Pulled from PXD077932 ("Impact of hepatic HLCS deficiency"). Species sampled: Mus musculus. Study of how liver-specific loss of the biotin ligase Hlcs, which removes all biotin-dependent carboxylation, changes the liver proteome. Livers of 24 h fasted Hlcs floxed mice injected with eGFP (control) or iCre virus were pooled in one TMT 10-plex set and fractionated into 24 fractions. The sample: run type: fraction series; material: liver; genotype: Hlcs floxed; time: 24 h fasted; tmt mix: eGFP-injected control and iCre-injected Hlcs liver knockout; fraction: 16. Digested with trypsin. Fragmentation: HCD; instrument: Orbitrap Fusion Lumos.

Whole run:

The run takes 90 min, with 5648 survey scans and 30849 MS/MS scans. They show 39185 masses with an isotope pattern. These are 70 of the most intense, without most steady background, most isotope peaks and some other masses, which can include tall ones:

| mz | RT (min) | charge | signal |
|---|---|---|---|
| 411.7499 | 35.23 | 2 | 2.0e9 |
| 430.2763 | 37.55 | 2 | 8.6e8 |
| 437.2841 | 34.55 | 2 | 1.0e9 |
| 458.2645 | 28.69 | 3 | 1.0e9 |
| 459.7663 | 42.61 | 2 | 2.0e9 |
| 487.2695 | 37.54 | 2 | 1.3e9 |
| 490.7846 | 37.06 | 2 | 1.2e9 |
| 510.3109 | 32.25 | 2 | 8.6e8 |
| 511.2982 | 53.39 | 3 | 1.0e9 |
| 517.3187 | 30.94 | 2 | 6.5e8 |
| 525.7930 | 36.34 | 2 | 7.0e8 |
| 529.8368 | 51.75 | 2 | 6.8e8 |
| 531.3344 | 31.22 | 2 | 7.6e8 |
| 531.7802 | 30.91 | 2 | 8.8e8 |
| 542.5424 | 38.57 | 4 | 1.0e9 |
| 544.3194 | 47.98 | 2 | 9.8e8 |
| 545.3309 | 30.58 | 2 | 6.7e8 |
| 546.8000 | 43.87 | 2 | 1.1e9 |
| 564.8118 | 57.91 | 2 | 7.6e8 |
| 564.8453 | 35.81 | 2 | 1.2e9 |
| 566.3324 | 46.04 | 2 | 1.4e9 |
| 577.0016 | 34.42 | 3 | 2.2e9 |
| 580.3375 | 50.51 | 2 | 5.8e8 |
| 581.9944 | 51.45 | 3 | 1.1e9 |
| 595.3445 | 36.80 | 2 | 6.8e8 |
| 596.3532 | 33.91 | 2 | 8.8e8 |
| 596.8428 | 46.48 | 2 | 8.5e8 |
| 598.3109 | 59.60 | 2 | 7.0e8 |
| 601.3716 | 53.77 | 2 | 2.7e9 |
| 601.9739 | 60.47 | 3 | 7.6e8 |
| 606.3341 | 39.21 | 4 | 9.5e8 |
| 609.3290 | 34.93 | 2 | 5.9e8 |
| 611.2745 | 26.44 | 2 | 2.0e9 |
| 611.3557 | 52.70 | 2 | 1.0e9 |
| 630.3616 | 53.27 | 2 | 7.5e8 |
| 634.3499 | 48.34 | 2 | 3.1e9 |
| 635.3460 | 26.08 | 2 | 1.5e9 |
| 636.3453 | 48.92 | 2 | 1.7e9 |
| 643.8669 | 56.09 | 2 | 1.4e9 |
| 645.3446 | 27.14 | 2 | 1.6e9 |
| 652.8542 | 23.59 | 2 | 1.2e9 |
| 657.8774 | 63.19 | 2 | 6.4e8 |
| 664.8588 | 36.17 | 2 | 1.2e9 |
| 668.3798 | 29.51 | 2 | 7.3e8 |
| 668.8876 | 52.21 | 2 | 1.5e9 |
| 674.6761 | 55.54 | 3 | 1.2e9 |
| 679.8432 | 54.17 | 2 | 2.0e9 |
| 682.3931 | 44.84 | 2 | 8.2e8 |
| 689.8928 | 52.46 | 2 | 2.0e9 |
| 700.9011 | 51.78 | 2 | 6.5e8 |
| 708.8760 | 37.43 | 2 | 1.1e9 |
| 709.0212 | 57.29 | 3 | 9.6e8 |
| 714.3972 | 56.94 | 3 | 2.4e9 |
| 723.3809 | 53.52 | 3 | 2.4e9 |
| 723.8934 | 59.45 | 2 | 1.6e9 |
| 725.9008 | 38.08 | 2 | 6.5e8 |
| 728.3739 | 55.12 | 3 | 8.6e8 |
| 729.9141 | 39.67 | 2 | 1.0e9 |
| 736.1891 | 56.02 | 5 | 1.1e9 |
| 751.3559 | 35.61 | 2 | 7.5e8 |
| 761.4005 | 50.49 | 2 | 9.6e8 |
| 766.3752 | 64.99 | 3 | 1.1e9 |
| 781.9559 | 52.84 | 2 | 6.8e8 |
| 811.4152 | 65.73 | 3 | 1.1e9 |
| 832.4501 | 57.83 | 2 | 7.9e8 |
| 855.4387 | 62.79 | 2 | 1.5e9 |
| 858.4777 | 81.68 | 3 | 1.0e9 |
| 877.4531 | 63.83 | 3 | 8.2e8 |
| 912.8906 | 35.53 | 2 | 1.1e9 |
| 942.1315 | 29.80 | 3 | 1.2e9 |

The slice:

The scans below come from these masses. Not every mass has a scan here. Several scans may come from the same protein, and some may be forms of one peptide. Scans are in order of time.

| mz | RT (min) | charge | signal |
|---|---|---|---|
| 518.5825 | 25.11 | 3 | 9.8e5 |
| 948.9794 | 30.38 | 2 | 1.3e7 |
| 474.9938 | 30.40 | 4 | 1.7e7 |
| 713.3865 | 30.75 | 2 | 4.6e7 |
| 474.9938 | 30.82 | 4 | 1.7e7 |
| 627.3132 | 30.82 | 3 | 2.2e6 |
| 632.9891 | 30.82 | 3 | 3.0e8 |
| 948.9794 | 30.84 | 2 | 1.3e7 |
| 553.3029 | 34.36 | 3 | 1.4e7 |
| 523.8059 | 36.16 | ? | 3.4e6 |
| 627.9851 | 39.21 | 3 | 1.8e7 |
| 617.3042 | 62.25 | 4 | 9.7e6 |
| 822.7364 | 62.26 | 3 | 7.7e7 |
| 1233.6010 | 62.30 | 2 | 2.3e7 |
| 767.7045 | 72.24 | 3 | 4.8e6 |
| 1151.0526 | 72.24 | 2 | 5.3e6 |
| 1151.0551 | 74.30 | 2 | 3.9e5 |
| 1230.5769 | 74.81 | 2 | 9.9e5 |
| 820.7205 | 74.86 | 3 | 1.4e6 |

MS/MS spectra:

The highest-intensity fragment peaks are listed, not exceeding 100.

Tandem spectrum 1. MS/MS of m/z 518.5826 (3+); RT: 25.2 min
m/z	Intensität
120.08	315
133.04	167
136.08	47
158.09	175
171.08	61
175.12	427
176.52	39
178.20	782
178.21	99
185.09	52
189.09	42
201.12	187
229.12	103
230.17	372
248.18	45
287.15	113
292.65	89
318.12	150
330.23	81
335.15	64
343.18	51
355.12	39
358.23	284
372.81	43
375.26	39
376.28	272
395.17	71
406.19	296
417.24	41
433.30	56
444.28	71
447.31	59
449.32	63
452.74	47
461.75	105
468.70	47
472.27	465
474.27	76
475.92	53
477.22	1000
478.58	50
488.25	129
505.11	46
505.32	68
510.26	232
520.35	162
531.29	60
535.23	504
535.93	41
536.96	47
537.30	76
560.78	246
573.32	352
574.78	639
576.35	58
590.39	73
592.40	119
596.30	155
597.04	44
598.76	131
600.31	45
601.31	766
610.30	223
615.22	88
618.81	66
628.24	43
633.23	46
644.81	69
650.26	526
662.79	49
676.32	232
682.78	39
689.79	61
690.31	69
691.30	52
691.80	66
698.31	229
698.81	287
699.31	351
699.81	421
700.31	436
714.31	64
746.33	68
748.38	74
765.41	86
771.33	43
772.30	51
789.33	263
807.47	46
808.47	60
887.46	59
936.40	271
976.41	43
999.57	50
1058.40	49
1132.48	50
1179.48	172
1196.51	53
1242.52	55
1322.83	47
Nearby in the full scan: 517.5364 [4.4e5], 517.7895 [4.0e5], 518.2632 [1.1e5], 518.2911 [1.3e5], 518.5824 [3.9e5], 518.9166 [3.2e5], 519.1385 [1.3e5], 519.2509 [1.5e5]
Interpretation: [+229.1629]-QNEFRDEAC[+57.0215]R (very strong)
Explained peaks:
mz,ion
120.08,imm F
133.04,imm C(cam)
158.09,y1-NH3
175.12,y1
230.17,cleaved tag
318.12,y2-NH3
330.23,a1
335.15,y2
358.23,b1
395.17,y6-NH3++
406.19,y3
444.28,a2
452.74,b5++
468.70,y7-NH3++
472.27,b2
477.22,y7++
510.26,b6++
535.23,y4
573.32,a3
574.78,b7++
598.76,y9++
601.31,b3
610.30,b8++
633.23,y5-NH3
650.26,y5
690.31,b9++
748.38,b4
789.33,y6-NH3
887.46,b5-NH3
936.40,y7-NH3
1179.48,y9-NH3
1196.51,y9

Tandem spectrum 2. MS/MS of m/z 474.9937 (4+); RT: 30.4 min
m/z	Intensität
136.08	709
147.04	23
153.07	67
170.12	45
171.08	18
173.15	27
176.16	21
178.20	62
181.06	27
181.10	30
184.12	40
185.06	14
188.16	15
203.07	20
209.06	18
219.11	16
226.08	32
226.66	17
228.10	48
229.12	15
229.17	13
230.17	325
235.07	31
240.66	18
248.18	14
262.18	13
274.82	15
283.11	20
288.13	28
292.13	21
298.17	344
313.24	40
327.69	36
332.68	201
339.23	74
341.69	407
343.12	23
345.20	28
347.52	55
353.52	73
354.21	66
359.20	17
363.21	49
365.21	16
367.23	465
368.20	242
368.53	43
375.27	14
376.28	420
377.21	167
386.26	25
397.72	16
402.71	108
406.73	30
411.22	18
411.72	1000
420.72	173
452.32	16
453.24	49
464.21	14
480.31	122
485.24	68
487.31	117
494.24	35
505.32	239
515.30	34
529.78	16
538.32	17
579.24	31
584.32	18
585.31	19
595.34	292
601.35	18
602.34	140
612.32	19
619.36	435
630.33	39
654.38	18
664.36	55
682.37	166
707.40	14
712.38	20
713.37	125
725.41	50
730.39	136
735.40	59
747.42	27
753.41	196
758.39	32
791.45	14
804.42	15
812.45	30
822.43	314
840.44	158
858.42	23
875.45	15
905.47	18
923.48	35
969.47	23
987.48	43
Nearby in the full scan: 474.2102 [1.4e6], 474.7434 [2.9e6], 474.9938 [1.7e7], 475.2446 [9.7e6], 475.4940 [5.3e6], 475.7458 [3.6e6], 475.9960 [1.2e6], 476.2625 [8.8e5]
Interpretation: [+229.1629]-HIDSASM[+15.9949]YQNEK[+229.1629] (very strong)
Explained peaks:
mz,ion
136.08,imm Y
184.12,b1++
185.06,internal DS-H2O
203.07,internal DS
229.12,internal ID
230.17,cleaved tag
235.07,internal SM[+15.9949]
240.66,b2++
292.13,internal YQ
298.17,b3++
332.68,b4-H2O++
339.23,a1
341.69,b4++
365.21,y4-H2O++
367.23,b1
368.20,b5-H2O++
376.28,y1
377.21,b5++
411.72,b6-H2O++
420.72,b6++
452.32,a2
480.31,b2
485.24,b7-H2O++
487.31,y2-H2O
494.24,b7++
505.32,y2
595.34,b3
601.35,y3-H2O
602.34,y3-NH3
619.36,y3
654.38,a4
664.36,b4-H2O
682.37,b4
725.41,a5
730.39,y4-NH3
735.40,b5-H2O
747.42,y4
753.41,b5
812.45,a6
822.43,b6-H2O
840.44,b6
923.48,b7-CH4SO
969.47,b7-H2O
987.48,b7

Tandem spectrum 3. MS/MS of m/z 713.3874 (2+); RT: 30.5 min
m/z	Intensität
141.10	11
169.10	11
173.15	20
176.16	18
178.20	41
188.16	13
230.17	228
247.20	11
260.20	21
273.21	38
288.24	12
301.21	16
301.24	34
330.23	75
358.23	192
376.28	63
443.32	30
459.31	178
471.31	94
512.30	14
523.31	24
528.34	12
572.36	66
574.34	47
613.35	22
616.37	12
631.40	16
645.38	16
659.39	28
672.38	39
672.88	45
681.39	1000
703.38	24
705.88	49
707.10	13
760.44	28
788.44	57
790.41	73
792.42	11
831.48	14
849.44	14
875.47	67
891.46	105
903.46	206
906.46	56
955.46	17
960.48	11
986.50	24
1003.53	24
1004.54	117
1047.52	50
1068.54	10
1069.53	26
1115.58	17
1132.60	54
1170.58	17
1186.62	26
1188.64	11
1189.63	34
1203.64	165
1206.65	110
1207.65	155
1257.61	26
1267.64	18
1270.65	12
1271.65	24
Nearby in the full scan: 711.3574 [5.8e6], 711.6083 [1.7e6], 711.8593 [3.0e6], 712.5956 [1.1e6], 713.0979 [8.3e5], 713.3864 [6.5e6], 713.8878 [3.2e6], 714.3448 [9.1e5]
Interpretation: [+229.1629]-QLTSEDM[+15.9949]K[+229.1629] (very strong)
Explained peaks:
mz,ion
230.17,cleaved tag
330.23,a1
358.23,b1
376.28,y1
443.32,a2
459.31,y2-CH4SO
471.31,b2
523.31,y2
572.36,b3
574.34,y3-CH4SO
631.40,a4
659.39,b4
681.39,prec-CH4SO++
703.38,y4-CH4SO
760.44,a5
788.44,b5
790.41,y5-CH4SO
875.47,a6
891.46,y6-CH4SO
903.46,b6
955.46,y6
986.50,b7-CH4SO
1004.54,y7-CH4SO
1068.54,y7

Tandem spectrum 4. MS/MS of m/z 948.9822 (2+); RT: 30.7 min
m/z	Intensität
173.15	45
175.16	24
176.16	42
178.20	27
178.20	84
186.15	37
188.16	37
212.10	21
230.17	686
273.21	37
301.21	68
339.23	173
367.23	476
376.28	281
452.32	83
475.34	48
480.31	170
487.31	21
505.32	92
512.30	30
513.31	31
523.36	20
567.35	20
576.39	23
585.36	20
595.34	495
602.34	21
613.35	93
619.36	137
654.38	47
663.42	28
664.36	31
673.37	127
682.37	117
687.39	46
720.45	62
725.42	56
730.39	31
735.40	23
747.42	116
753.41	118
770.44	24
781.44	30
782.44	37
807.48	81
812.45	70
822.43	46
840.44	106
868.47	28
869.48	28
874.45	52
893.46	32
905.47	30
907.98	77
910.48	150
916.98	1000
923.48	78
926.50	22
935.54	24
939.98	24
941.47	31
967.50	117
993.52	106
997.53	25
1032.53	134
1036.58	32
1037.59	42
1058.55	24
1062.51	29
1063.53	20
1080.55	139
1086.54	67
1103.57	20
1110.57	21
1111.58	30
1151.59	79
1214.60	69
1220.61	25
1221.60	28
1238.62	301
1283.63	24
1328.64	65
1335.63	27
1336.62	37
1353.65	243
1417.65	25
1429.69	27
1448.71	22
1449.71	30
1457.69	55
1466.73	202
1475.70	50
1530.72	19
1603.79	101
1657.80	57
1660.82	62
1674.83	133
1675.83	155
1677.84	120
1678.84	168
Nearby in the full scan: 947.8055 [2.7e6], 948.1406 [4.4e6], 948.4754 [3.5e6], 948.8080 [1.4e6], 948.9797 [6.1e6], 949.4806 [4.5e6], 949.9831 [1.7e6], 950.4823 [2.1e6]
Same neutral mass as scan 2, in a different charge state and at about the same time. The peaks in common include that scan's b3, b4, b5, b6, y1, y2, y3 and y4.
Interpretation: [+229.1629]-HIDSASM[+15.9949]YQNEK[+229.1629] (very strong)
Explained peaks:
mz,ion
230.17,cleaved tag
339.23,a1
367.23,b1
376.28,y1
452.32,a2
480.31,b2
487.31,y2-H2O
505.32,y2
567.35,a3
595.34,b3
602.34,y3-NH3
619.36,y3
654.38,a4
664.36,b4-H2O
682.37,b4
725.42,a5
730.39,y4-NH3
735.40,b5-H2O
747.42,y4
753.41,b5
812.45,a6
822.43,b6-H2O
840.44,b6
893.46,y5-NH3
910.48,y5
916.98,prec-CH4SO++
923.48,b7-CH4SO
939.98,prec-H2O++
993.52,y6-CH4SO
1080.55,y7-CH4SO
1086.54,b8-CH4SO
1151.59,y8-CH4SO
1214.60,b9-CH4SO
1238.62,y9-CH4SO
1328.64,b10-CH4SO
1353.65,y10-CH4SO
1417.65,y10
1457.69,b11-CH4SO
1466.73,y11-CH4SO
1530.72,y11

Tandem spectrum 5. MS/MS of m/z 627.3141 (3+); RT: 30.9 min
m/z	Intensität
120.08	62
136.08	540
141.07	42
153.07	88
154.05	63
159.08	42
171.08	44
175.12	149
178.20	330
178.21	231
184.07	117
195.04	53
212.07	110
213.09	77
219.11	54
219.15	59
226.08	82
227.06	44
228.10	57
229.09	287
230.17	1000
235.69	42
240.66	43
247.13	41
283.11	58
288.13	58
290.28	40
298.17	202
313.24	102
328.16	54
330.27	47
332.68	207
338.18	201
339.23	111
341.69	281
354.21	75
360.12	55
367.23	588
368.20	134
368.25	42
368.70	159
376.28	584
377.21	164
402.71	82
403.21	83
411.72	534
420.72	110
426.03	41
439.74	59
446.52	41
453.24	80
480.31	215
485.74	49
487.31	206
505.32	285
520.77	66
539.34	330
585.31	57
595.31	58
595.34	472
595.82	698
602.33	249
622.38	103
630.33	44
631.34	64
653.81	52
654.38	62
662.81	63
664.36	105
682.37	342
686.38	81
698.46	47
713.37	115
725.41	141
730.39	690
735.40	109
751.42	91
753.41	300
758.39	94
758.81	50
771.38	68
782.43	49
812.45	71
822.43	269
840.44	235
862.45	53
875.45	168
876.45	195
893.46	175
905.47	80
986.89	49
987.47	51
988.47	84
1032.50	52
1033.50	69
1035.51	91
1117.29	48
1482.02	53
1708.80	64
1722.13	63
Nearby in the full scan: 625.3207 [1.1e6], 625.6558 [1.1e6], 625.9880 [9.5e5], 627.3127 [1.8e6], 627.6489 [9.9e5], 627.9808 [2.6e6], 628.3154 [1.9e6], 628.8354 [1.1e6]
Relative to scan 2, the neutral mass is about 17.03 Da lighter. The peaks in common include scan 2's b4++, b5, b5++, b6, b6++, b7, y1 and y2. Moved by the same mass: that scan's y3 to 602.33, y4 to 730.39.
Interpretation: [+229.1629]-HIDSASM[+15.9949]YQN[-17.0265]EK[+229.1629] (moderate)
Explained peaks:
mz,ion
136.08,imm Y
141.07,internal SA-H2O
159.08,internal SA
226.08,internal QN[-17.0265]
230.17,cleaved tag
240.66,b2++
298.17,b3++
332.68,b4-H2O++
339.23,a1
341.69,b4++
367.23,b1
368.20,b5-H2O++
376.28,y1
377.21,b5++
411.72,b6-H2O++
420.72,b6++
480.31,b2
487.31,y2-H2O
505.32,y2
585.31,y3-NH3
595.34,b3
602.33,y3
654.38,a4
664.36,b4-H2O
682.37,b4
713.37,y4-NH3
725.41,a5
730.39,y4
735.40,b5-H2O
753.41,b5
812.45,a6
822.43,b6-H2O
840.44,b6
875.45,y5-H2O
893.46,y5
987.47,b7

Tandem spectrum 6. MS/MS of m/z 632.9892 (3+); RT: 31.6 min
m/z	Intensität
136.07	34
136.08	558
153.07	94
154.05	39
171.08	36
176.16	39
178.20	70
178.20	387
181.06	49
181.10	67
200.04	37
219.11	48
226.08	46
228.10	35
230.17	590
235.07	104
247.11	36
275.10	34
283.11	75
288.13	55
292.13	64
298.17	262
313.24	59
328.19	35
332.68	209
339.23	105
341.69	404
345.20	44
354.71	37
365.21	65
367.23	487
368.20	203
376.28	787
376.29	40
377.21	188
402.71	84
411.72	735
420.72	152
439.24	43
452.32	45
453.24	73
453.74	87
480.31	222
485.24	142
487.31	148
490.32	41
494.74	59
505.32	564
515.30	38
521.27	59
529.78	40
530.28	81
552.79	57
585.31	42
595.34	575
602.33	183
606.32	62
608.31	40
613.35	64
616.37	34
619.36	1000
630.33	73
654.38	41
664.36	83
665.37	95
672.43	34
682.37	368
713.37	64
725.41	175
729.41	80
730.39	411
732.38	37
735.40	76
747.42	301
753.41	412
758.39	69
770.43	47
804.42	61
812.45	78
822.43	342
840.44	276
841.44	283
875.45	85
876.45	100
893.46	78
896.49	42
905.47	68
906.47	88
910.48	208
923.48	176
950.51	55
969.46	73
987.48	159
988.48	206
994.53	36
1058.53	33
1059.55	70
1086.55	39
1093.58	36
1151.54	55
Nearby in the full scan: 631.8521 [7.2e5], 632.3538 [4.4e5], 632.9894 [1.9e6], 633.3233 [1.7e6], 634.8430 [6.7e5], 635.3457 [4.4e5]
Same neutral mass as scan 2, in a different charge state. The peaks in common include that scan's b5++, b6, b6++, b7, y1, y2, y3 and y4.
Interpretation: [+229.1629]-HIDSASM[+15.9949]YQNEK[+229.1629] (very strong)
Explained peaks:
mz,ion
136.08,imm Y
230.17,cleaved tag
235.07,internal SM[+15.9949]
292.13,internal YQ
298.17,b3++
332.68,b4-H2O++
339.23,a1
341.69,b4++
365.21,y4-H2O++
367.23,b1
368.20,b5-H2O++
376.28,y1
377.21,b5++
411.72,b6-H2O++
420.72,b6++
452.32,a2
480.31,b2
485.24,b7-H2O++
487.31,y2-H2O
505.32,y2
595.34,b3
602.33,y3-NH3
619.36,y3
654.38,a4
664.36,b4-H2O
682.37,b4
725.41,a5
729.41,y4-H2O
730.39,y4-NH3
735.40,b5-H2O
747.42,y4
753.41,b5
812.45,a6
822.43,b6-H2O
840.44,b6
841.44,b6 isotope
893.46,y5-NH3
910.48,y5
923.48,b7-CH4SO
969.46,b7-H2O
987.48,b7
1086.55,b8-CH4SO

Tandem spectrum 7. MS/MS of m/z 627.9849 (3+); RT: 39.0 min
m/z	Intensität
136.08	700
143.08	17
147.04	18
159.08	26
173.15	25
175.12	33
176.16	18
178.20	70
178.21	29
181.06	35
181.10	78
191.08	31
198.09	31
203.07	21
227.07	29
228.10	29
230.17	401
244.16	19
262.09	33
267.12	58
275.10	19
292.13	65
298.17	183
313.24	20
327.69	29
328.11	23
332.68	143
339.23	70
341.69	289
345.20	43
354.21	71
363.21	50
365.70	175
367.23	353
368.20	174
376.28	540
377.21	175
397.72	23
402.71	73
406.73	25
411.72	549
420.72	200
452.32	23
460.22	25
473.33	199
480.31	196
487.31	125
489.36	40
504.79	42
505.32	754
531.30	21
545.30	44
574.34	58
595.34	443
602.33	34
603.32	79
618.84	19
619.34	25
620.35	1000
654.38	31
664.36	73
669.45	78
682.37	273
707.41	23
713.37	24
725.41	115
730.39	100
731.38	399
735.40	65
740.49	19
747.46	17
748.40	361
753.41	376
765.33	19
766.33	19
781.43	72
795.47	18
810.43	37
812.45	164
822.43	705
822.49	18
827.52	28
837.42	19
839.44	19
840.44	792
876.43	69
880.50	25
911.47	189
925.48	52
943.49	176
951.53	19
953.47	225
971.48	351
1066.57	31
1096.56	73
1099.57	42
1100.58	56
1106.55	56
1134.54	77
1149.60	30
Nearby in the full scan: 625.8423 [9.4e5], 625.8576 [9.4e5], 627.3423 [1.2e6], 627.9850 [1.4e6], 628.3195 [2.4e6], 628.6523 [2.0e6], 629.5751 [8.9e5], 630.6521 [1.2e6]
Compared with scan 2, this peptide measures about 15.01 Da lighter. Recurring here: scan 2's b4, b4++, b5, b5++, b6, b6++, y1 and y2.
Interpretation: [+229.1629]-HIDSASMYQN[+0.9840]EK[+229.1629] (very strong)
Explained peaks:
mz,ion
136.08,imm Y
159.08,internal SA
203.07,internal DS
230.17,cleaved tag
244.16,y2-H2O++
292.13,internal YQ
298.17,b3++
332.68,b4-H2O++
339.23,a1
341.69,b4++
365.70,y4-H2O++
367.23,b1
368.20,b5-H2O++
376.28,y1
377.21,b5++
411.72,b6-H2O++
420.72,b6++
452.32,a2
480.31,b2
487.31,y2-H2O
505.32,y2
595.34,b3
602.33,y3-H2O
603.32,y3-NH3
620.35,y3
654.38,a4
664.36,b4-H2O
682.37,b4
725.41,a5
730.39,y4-H2O
731.38,y4-NH3
735.40,b5-H2O
748.40,y4
753.41,b5
812.45,a6
822.43,b6-H2O
840.44,b6
911.47,y5
943.49,a7
953.47,b7-H2O
971.48,b7
1106.55,a8
1134.54,b8

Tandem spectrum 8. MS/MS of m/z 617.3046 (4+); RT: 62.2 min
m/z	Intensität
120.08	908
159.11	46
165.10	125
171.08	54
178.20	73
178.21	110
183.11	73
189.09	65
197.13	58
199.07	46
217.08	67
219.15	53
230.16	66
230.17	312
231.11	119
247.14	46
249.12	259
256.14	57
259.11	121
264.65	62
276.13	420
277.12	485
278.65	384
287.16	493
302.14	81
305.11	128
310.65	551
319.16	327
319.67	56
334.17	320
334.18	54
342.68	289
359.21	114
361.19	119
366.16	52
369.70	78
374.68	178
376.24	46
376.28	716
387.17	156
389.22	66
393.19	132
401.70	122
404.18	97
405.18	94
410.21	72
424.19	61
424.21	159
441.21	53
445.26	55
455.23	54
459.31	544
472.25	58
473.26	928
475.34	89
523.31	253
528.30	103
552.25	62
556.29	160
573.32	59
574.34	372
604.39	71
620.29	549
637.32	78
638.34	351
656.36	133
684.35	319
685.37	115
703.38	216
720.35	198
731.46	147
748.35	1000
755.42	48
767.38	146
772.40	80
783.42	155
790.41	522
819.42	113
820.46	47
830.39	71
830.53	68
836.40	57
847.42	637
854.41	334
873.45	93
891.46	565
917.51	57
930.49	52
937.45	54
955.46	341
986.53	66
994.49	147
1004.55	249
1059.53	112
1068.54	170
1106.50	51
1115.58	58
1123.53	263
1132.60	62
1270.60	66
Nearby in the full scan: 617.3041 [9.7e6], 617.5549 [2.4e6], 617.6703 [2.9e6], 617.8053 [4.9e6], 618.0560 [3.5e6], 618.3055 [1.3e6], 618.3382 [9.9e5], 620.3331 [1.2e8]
Against scan 3, this peptide measures about 1040.43 Da heavier. The peaks in common include that scan's y1, y2, y6 and y7.
Interpretation: [+229.1629]-ENM[+15.9949]QVFEFQLTSEDM[+15.9949]K[+229.1629] (very strong)
Explained peaks:
mz,ion
120.08,imm F
230.17,cleaved tag
319.67,y3++
359.21,b1
376.28,y1
387.17,internal EFQ-H2O
389.22,internal FQL
405.18,internal EFQ
424.19,internal FEF
445.26,a2
459.31,y2-CH4SO
473.26,b2
523.31,y2
552.25,internal FEFQ
556.29,b3-CH4SO
574.34,y3-CH4SO
620.29,b3
638.34,y3
684.35,b4-CH4SO
703.38,y4-CH4SO
720.35,a4
748.35,b4
767.38,y4
783.42,b5-CH4SO
790.41,y5-CH4SO
819.42,a5
830.39,b5-NH3
836.40,y5-H2O
847.42,b5
854.41,y5
891.46,y6-CH4SO
930.49,b6-CH4SO
937.45,y6-H2O
955.46,y6
994.49,b6
1004.55,y7-CH4SO
1059.53,b7-CH4SO
1068.54,y7
1106.50,b7-NH3
1123.53,b7
1132.60,y8-CH4SO
1270.60,b8

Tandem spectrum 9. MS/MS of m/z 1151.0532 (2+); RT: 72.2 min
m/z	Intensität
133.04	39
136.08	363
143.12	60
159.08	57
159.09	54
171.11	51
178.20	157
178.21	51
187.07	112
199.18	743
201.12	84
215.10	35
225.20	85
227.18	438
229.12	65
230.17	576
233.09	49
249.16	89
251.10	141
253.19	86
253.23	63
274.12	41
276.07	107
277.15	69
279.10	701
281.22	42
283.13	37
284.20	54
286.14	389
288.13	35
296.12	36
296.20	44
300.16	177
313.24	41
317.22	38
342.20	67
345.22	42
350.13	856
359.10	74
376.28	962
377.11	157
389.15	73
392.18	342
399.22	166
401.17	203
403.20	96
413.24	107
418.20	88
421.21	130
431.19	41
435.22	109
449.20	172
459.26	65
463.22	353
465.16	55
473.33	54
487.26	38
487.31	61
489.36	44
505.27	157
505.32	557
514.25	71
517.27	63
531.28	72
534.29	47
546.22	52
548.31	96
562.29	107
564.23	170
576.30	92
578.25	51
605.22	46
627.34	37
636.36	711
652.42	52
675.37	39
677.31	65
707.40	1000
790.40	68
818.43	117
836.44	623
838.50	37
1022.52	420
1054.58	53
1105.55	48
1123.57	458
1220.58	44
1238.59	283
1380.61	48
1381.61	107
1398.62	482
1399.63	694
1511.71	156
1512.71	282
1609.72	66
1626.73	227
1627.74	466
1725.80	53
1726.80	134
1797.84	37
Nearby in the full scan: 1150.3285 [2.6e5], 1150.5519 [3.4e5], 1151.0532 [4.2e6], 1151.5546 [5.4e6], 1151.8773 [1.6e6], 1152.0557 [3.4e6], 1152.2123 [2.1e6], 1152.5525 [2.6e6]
Interpretation: LIYDAVDIC[+57.0215]DTWEAMEK[+229.1629] (very strong)
Explained peaks:
mz,ion
133.04,imm C(cam)
136.08,imm Y
143.12,internal AV-CO
159.08,internal DA-CO
159.09,imm W
171.11,internal AV
187.07,internal DA
199.18,a2
201.12,internal DI-CO
215.10,internal VD
227.18,b2
229.12,internal DI
230.17,cleaved tag
249.16,internal IY-CO
251.10,internal YD-CO
274.12,internal IC[+57.0215]
276.07,internal C[+57.0215]D
277.15,internal IY
279.10,internal YD
286.14,internal DAV
288.13,internal TW
350.13,internal YDA
359.10,internal C[+57.0215]DT-H2O
376.28,y1
377.11,internal C[+57.0215]DT
389.15,internal DIC[+57.0215]
392.18,internal IYD
399.22,internal AVDI
401.17,internal DAVD
449.20,internal YDAV
463.22,internal IYDA
487.26,b4-H2O
487.31,y2-H2O
505.27,b4
505.32,y2
548.31,a5
576.30,b5
636.36,y3
675.37,b6
707.40,y4
790.40,b7
818.43,y5-H2O
836.44,y5
1022.52,y6
1105.55,y7-H2O
1123.57,y7
1220.58,y8-H2O
1238.59,y8
1380.61,y9-H2O
1398.62,y9
1399.63,y9 isotope
1511.71,y10
1512.71,y10 isotope
1609.72,y11-NH3
1626.73,y11
1725.80,y12

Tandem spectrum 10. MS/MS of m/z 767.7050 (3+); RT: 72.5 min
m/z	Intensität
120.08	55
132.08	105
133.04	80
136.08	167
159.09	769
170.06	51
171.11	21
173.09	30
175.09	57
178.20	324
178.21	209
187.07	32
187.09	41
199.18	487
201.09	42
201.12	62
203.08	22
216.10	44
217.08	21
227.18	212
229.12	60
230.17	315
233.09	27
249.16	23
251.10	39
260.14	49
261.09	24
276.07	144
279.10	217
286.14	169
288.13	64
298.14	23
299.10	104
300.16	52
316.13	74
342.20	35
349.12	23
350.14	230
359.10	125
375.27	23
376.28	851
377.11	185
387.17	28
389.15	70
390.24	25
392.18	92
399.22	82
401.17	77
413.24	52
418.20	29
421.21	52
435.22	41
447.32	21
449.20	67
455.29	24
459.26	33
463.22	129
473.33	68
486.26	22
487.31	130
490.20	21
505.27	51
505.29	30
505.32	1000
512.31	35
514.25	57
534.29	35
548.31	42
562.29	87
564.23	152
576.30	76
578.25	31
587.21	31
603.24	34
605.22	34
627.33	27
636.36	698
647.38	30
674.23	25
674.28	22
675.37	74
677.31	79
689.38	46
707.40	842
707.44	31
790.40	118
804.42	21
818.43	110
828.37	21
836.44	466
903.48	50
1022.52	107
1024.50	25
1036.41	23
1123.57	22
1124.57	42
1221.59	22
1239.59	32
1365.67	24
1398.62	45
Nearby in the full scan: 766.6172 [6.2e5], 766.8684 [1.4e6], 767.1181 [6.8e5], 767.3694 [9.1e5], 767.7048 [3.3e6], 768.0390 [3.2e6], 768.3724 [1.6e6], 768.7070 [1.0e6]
The same neutral mass as scan 9, in a different charge state and at about the same time. Shared peaks include that scan's y1, y2, y3, y4, y5, y6, y7 and y9.
Interpretation: LIYDAVDIC[+57.0215]DTWEAMEK[+229.1629] (very strong)
Explained peaks:
mz,ion
133.04,imm C(cam)
136.08,imm Y
159.09,imm W
171.11,internal AV
173.09,internal EA-CO
175.09,internal AM-CO
187.07,internal DA
199.18,a2
201.09,internal EA
201.12,internal DI-CO
203.08,internal AM
217.08,internal DT
227.18,b2
229.12,internal DI
230.17,cleaved tag
251.10,internal YD-CO
260.14,internal TW-CO
261.09,internal ME
276.07,internal C[+57.0215]D
279.10,internal YD
286.14,internal DAV
288.13,internal TW
316.13,internal WE
350.14,internal YDA
359.10,internal C[+57.0215]DT-H2O
376.28,y1
377.11,internal C[+57.0215]DT
387.17,internal WEA
389.15,internal DIC[+57.0215]
390.24,b3
392.18,internal IYD
399.22,internal AVDI
401.17,internal DAVD
449.20,internal YDAV
463.22,internal IYDA
487.31,y2-H2O
490.20,internal IC[+57.0215]DT
505.27,b4
505.32,y2
548.31,a5
562.29,y7++
576.30,b5
636.36,y3
647.38,a6
675.37,b6
689.38,y4-H2O
707.40,y4
790.40,b7
818.43,y5-H2O
836.44,y5
903.48,b8
1022.52,y6
1123.57,y7
1398.62,y9

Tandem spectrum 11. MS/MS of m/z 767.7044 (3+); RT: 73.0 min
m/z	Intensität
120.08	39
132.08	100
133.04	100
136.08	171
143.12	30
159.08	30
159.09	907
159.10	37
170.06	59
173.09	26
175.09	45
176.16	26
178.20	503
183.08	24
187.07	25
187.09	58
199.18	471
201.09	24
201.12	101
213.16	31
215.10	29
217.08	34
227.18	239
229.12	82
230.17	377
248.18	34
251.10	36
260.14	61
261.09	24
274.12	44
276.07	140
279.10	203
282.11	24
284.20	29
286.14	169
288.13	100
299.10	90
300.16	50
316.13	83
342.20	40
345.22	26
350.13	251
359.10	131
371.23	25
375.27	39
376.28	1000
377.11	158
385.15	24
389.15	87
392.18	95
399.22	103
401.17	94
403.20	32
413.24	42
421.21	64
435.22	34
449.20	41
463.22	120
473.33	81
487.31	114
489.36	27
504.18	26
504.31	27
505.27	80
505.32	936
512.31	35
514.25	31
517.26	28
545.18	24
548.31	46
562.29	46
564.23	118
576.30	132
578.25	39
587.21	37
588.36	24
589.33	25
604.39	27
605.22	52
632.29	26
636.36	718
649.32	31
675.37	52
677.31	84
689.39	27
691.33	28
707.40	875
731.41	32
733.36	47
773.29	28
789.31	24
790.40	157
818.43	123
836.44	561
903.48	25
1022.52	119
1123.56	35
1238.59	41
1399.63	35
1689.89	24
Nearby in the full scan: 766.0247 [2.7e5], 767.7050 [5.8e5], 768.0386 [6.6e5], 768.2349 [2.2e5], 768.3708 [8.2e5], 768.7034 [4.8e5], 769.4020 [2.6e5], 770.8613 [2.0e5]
Same neutral mass as scan 9, at another charge. Recurring here: that scan's y1, y2, y3, y4, y5, y6, y7 and y8.
Interpretation: LIYDAVDIC[+57.0215]DTWEAMEK[+229.1629] (very strong)
Explained peaks:
mz,ion
133.04,imm C(cam)
136.08,imm Y
159.08,internal DA-CO
159.09,imm W
173.09,internal EA-CO
183.08,internal EA-H2O
187.07,internal DA
199.18,a2
201.09,internal EA
201.12,internal DI-CO
215.10,internal VD
217.08,internal DT
227.18,b2
229.12,internal DI
230.17,cleaved tag
251.10,internal YD-CO
260.14,internal TW-CO
261.09,internal ME
274.12,internal IC[+57.0215]
276.07,internal C[+57.0215]D
279.10,internal YD
286.14,internal DAV
288.13,internal TW
316.13,internal WE
350.13,internal YDA
359.10,internal C[+57.0215]DT-H2O
376.28,y1
377.11,internal C[+57.0215]DT
389.15,internal DIC[+57.0215]
392.18,internal IYD
399.22,internal AVDI
401.17,internal DAVD
449.20,internal YDAV
463.22,internal IYDA
487.31,y2-H2O
504.18,internal DIC[+57.0215]D
505.27,b4
505.32,y2
548.31,a5
562.29,y7++
576.30,b5
636.36,y3
675.37,b6
689.39,y4-H2O
707.40,y4
790.40,b7
818.43,y5-H2O
836.44,y5
903.48,b8
1022.52,y6
1123.56,y7
1238.59,y8

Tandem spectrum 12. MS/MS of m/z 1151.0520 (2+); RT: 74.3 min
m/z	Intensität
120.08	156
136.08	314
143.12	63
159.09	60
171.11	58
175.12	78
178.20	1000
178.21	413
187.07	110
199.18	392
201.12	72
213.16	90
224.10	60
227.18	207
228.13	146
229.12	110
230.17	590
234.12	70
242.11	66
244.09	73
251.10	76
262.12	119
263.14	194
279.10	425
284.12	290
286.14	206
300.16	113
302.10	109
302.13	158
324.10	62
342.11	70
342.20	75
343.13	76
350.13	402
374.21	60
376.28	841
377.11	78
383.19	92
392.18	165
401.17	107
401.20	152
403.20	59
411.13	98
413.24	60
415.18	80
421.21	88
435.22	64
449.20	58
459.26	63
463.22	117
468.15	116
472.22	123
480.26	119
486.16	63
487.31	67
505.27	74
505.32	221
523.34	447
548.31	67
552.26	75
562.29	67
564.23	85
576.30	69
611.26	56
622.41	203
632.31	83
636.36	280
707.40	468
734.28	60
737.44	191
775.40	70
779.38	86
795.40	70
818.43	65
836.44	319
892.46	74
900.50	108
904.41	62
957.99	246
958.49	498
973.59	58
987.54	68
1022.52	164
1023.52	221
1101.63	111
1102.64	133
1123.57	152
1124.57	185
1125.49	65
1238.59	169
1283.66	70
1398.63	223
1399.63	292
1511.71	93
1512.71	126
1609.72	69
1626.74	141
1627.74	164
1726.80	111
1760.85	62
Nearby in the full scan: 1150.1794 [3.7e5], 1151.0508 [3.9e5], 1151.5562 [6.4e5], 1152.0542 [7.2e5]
The same neutral mass as scan 11, in a different charge state. Shared peaks include scan 11's y1, y2, y3, y4, y5, y6, y7 and y8.
Interpretation: LIYDAVDIC[+57.0215]DTWEAMEK[+229.1629] (very strong)
Explained peaks:
mz,ion
136.08,imm Y
159.09,imm W
199.18,a2
227.18,b2
230.17,cleaved tag
286.14,internal DAV
350.13,internal YDA
376.28,y1
377.11,internal C[+57.0215]DT
392.18,internal IYD
401.17,internal DAVD
449.20,internal YDAV
463.22,internal IYDA
487.31,y2-H2O
505.27,b4
505.32,y2
548.31,a5
576.30,b5
636.36,y3
707.40,y4
818.43,y5-H2O
836.44,y5
1022.52,y6
1123.57,y7
1124.57,y7 isotope
1238.59,y8
1398.63,y9
1399.63,y9 isotope
1511.71,y10
1512.71,y10 isotope
1609.72,y11-NH3
1626.74,y11
1627.74,y11 isotope

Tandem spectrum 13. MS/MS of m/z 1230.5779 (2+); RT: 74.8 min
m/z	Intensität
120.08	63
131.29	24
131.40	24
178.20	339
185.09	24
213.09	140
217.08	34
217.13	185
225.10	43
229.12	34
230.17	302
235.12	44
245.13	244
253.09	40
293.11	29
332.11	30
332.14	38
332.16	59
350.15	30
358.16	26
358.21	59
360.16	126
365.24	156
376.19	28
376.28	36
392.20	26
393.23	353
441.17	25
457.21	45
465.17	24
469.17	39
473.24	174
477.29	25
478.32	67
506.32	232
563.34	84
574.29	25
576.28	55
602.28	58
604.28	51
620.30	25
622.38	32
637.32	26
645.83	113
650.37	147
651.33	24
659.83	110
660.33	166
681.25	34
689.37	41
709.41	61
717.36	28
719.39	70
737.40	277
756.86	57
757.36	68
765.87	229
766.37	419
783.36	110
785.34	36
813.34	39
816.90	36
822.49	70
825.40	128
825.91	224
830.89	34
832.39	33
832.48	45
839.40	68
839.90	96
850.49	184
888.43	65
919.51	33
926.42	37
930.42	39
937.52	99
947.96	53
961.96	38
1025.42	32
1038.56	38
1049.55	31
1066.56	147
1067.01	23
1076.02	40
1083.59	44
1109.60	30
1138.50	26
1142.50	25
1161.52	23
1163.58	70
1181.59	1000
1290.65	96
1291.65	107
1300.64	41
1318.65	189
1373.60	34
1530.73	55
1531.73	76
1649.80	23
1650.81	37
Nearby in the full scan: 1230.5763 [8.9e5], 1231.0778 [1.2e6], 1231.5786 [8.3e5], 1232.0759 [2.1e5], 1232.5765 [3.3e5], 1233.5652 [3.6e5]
Interpretation: [+229.1629]-YIGSSISEDHPDFPFLDEY (very strong)
Explained peaks:
mz,ion
120.08,imm F
185.09,internal PD-CO
213.09,internal PD
217.08,internal SE
217.13,internal FP-CO
225.10,internal DH-CO
229.12,internal LD
230.17,cleaved tag
235.12,internal HP
245.13,internal FP
253.09,internal DH
293.11,y2-H2O
332.11,internal SED
350.15,internal DHP
358.16,internal LDE
358.21,internal PFL
360.16,internal PDF
365.24,a1
376.19,internal FLD
392.20,internal FPF
393.23,b1
457.21,internal PDFP
465.17,internal DHPD
469.17,internal SEDH
473.24,internal PFLD
478.32,a2
506.32,b2
563.34,b3
602.28,internal PFLDE
604.28,internal PDFPF
622.38,a4
650.37,b4
659.83,b10++
660.33,b10++ isotope
709.41,a5
717.36,internal PDFPFL
719.39,b5-H2O
737.40,b5
756.86,b12-H2O++
757.36,b12-H2O++ isotope
765.87,b12++
766.37,b12++ isotope
783.36,y6
822.49,a6
832.48,b6-H2O
839.40,b13++
839.90,b13++ isotope
850.49,b6
919.51,b7-H2O
930.42,y7
937.52,b7
1038.56,a8
1066.56,b8
1142.50,y9
1163.58,b9-H2O
1181.59,b9
1290.65,a10
1291.65,a10 isotope
1300.64,b10-H2O
1318.65,b10
1530.73,b12
1531.73,b12 isotope

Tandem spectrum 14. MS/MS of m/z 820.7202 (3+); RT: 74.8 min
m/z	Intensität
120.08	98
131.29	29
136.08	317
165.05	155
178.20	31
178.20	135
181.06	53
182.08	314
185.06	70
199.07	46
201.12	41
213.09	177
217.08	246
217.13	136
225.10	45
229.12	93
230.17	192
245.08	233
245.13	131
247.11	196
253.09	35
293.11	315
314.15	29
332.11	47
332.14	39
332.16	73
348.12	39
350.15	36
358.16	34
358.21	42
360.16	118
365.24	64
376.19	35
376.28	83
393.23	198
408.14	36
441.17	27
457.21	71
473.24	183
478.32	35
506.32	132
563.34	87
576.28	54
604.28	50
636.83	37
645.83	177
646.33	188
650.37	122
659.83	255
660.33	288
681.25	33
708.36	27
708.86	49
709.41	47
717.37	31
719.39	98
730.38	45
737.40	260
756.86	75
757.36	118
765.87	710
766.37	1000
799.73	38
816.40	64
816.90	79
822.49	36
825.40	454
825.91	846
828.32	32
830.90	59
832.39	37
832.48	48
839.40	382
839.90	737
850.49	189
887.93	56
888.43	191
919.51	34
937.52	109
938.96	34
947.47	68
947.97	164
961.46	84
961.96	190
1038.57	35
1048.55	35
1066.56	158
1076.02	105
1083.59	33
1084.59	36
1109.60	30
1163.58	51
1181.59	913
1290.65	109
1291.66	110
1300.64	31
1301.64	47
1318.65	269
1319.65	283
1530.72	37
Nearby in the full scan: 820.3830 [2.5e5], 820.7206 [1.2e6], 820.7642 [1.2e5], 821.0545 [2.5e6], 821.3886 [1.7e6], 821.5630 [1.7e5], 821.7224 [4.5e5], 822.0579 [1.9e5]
Same neutral mass as scan 13, in a different charge state and at about the same time. Shared peaks include that scan's b7, b8, b9, b10, b10++, b12, b12++ and b13++.
Interpretation: [+229.1629]-YIGSSISEDHPDFPFLDEY (very strong)
Explained peaks:
mz,ion
120.08,imm F
136.08,imm Y
182.08,y1
230.17,cleaved tag
293.11,y2-H2O
332.11,internal SED
350.15,internal DHP
358.16,internal LDE
358.21,internal PFL
360.16,internal PDF
365.24,a1
376.19,internal FLD
393.23,b1
408.14,y3-H2O
457.21,internal PDFP
473.24,internal PFLD
478.32,a2
506.32,b2
563.34,b3
604.28,internal PDFPF
650.37,b4
659.83,b10++
660.33,b10++ isotope
708.36,b11++
709.41,a5
719.39,b5-H2O
737.40,b5
756.86,b12-H2O++
757.36,b12-H2O++ isotope
765.87,b12++
766.37,b12++ isotope
822.49,a6
832.48,b6-H2O
839.40,b13++
839.90,b13++ isotope
850.49,b6
887.93,b14++
919.51,b7-H2O
937.52,b7
961.46,b15++
961.96,b15++ isotope
1038.57,a8
1048.55,b8-H2O
1066.56,b8
1163.58,b9-H2O
1181.59,b9
1290.65,a10
1291.66,a10 isotope
1300.64,b10-H2O
1301.64,b10-H2O isotope
1318.65,b10
1319.65,b10 isotope
1530.72,b12

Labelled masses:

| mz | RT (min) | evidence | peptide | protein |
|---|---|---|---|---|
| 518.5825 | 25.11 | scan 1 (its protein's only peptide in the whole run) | [+229.1629]-QNEFRDEAC[+57.0215]R | Chchd1 (rests on one peptide) |
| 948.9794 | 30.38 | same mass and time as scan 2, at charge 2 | [+229.1629]-HIDSASM[+15.9949]YQNEK[+229.1629] | Akr1c6 |
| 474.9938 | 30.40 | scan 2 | [+229.1629]-HIDSASM[+15.9949]YQNEK[+229.1629] | Akr1c6 |
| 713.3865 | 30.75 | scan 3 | [+229.1629]-QLTSEDM[+15.9949]K[+229.1629] | Akr1c6 |
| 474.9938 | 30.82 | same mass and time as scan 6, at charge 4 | [+229.1629]-HIDSASM[+15.9949]YQNEK[+229.1629] | Akr1c6 |
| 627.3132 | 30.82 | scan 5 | [+229.1629]-HIDSASM[+15.9949]YQN[-17.0265]EK[+229.1629] (uncertain) | Akr1c6, if the peptide is right |
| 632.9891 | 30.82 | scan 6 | [+229.1629]-HIDSASM[+15.9949]YQNEK[+229.1629] | Akr1c6 |
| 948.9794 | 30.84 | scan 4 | [+229.1629]-HIDSASM[+15.9949]YQNEK[+229.1629] | Akr1c6 |
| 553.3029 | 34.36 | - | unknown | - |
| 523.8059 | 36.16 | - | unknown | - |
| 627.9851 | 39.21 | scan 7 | [+229.1629]-HIDSASMYQN[+0.9840]EK[+229.1629] | Akr1c6 |
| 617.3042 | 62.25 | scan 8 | [+229.1629]-ENM[+15.9949]QVFEFQLTSEDM[+15.9949]K[+229.1629] | Akr1c6 |
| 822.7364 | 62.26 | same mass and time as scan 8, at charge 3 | [+229.1629]-ENM[+15.9949]QVFEFQLTSEDM[+15.9949]K[+229.1629] | Akr1c6 |
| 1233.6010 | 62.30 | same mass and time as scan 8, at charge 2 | [+229.1629]-ENM[+15.9949]QVFEFQLTSEDM[+15.9949]K[+229.1629] | Akr1c6 |
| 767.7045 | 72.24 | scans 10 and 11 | LIYDAVDIC[+57.0215]DTWEAMEK[+229.1629] | Akr1c6 |
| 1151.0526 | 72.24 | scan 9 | LIYDAVDIC[+57.0215]DTWEAMEK[+229.1629] | Akr1c6 |
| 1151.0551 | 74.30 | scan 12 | LIYDAVDIC[+57.0215]DTWEAMEK[+229.1629] | Akr1c6 |
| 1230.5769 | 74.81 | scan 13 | [+229.1629]-YIGSSISEDHPDFPFLDEY | a variant or close relative of Akr1c6 |
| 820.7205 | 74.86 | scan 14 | [+229.1629]-YIGSSISEDHPDFPFLDEY | a variant or close relative of Akr1c6 |

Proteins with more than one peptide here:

- Scans 2, 3, 4, 6, 7, 8, 9, 10, 11, 12, 13 and 14: 5 peptides of Estradiol 17 beta-dehydrogenase 5 (Akr1c6, P70694) or of its close relatives. Scan 5 may belong here too.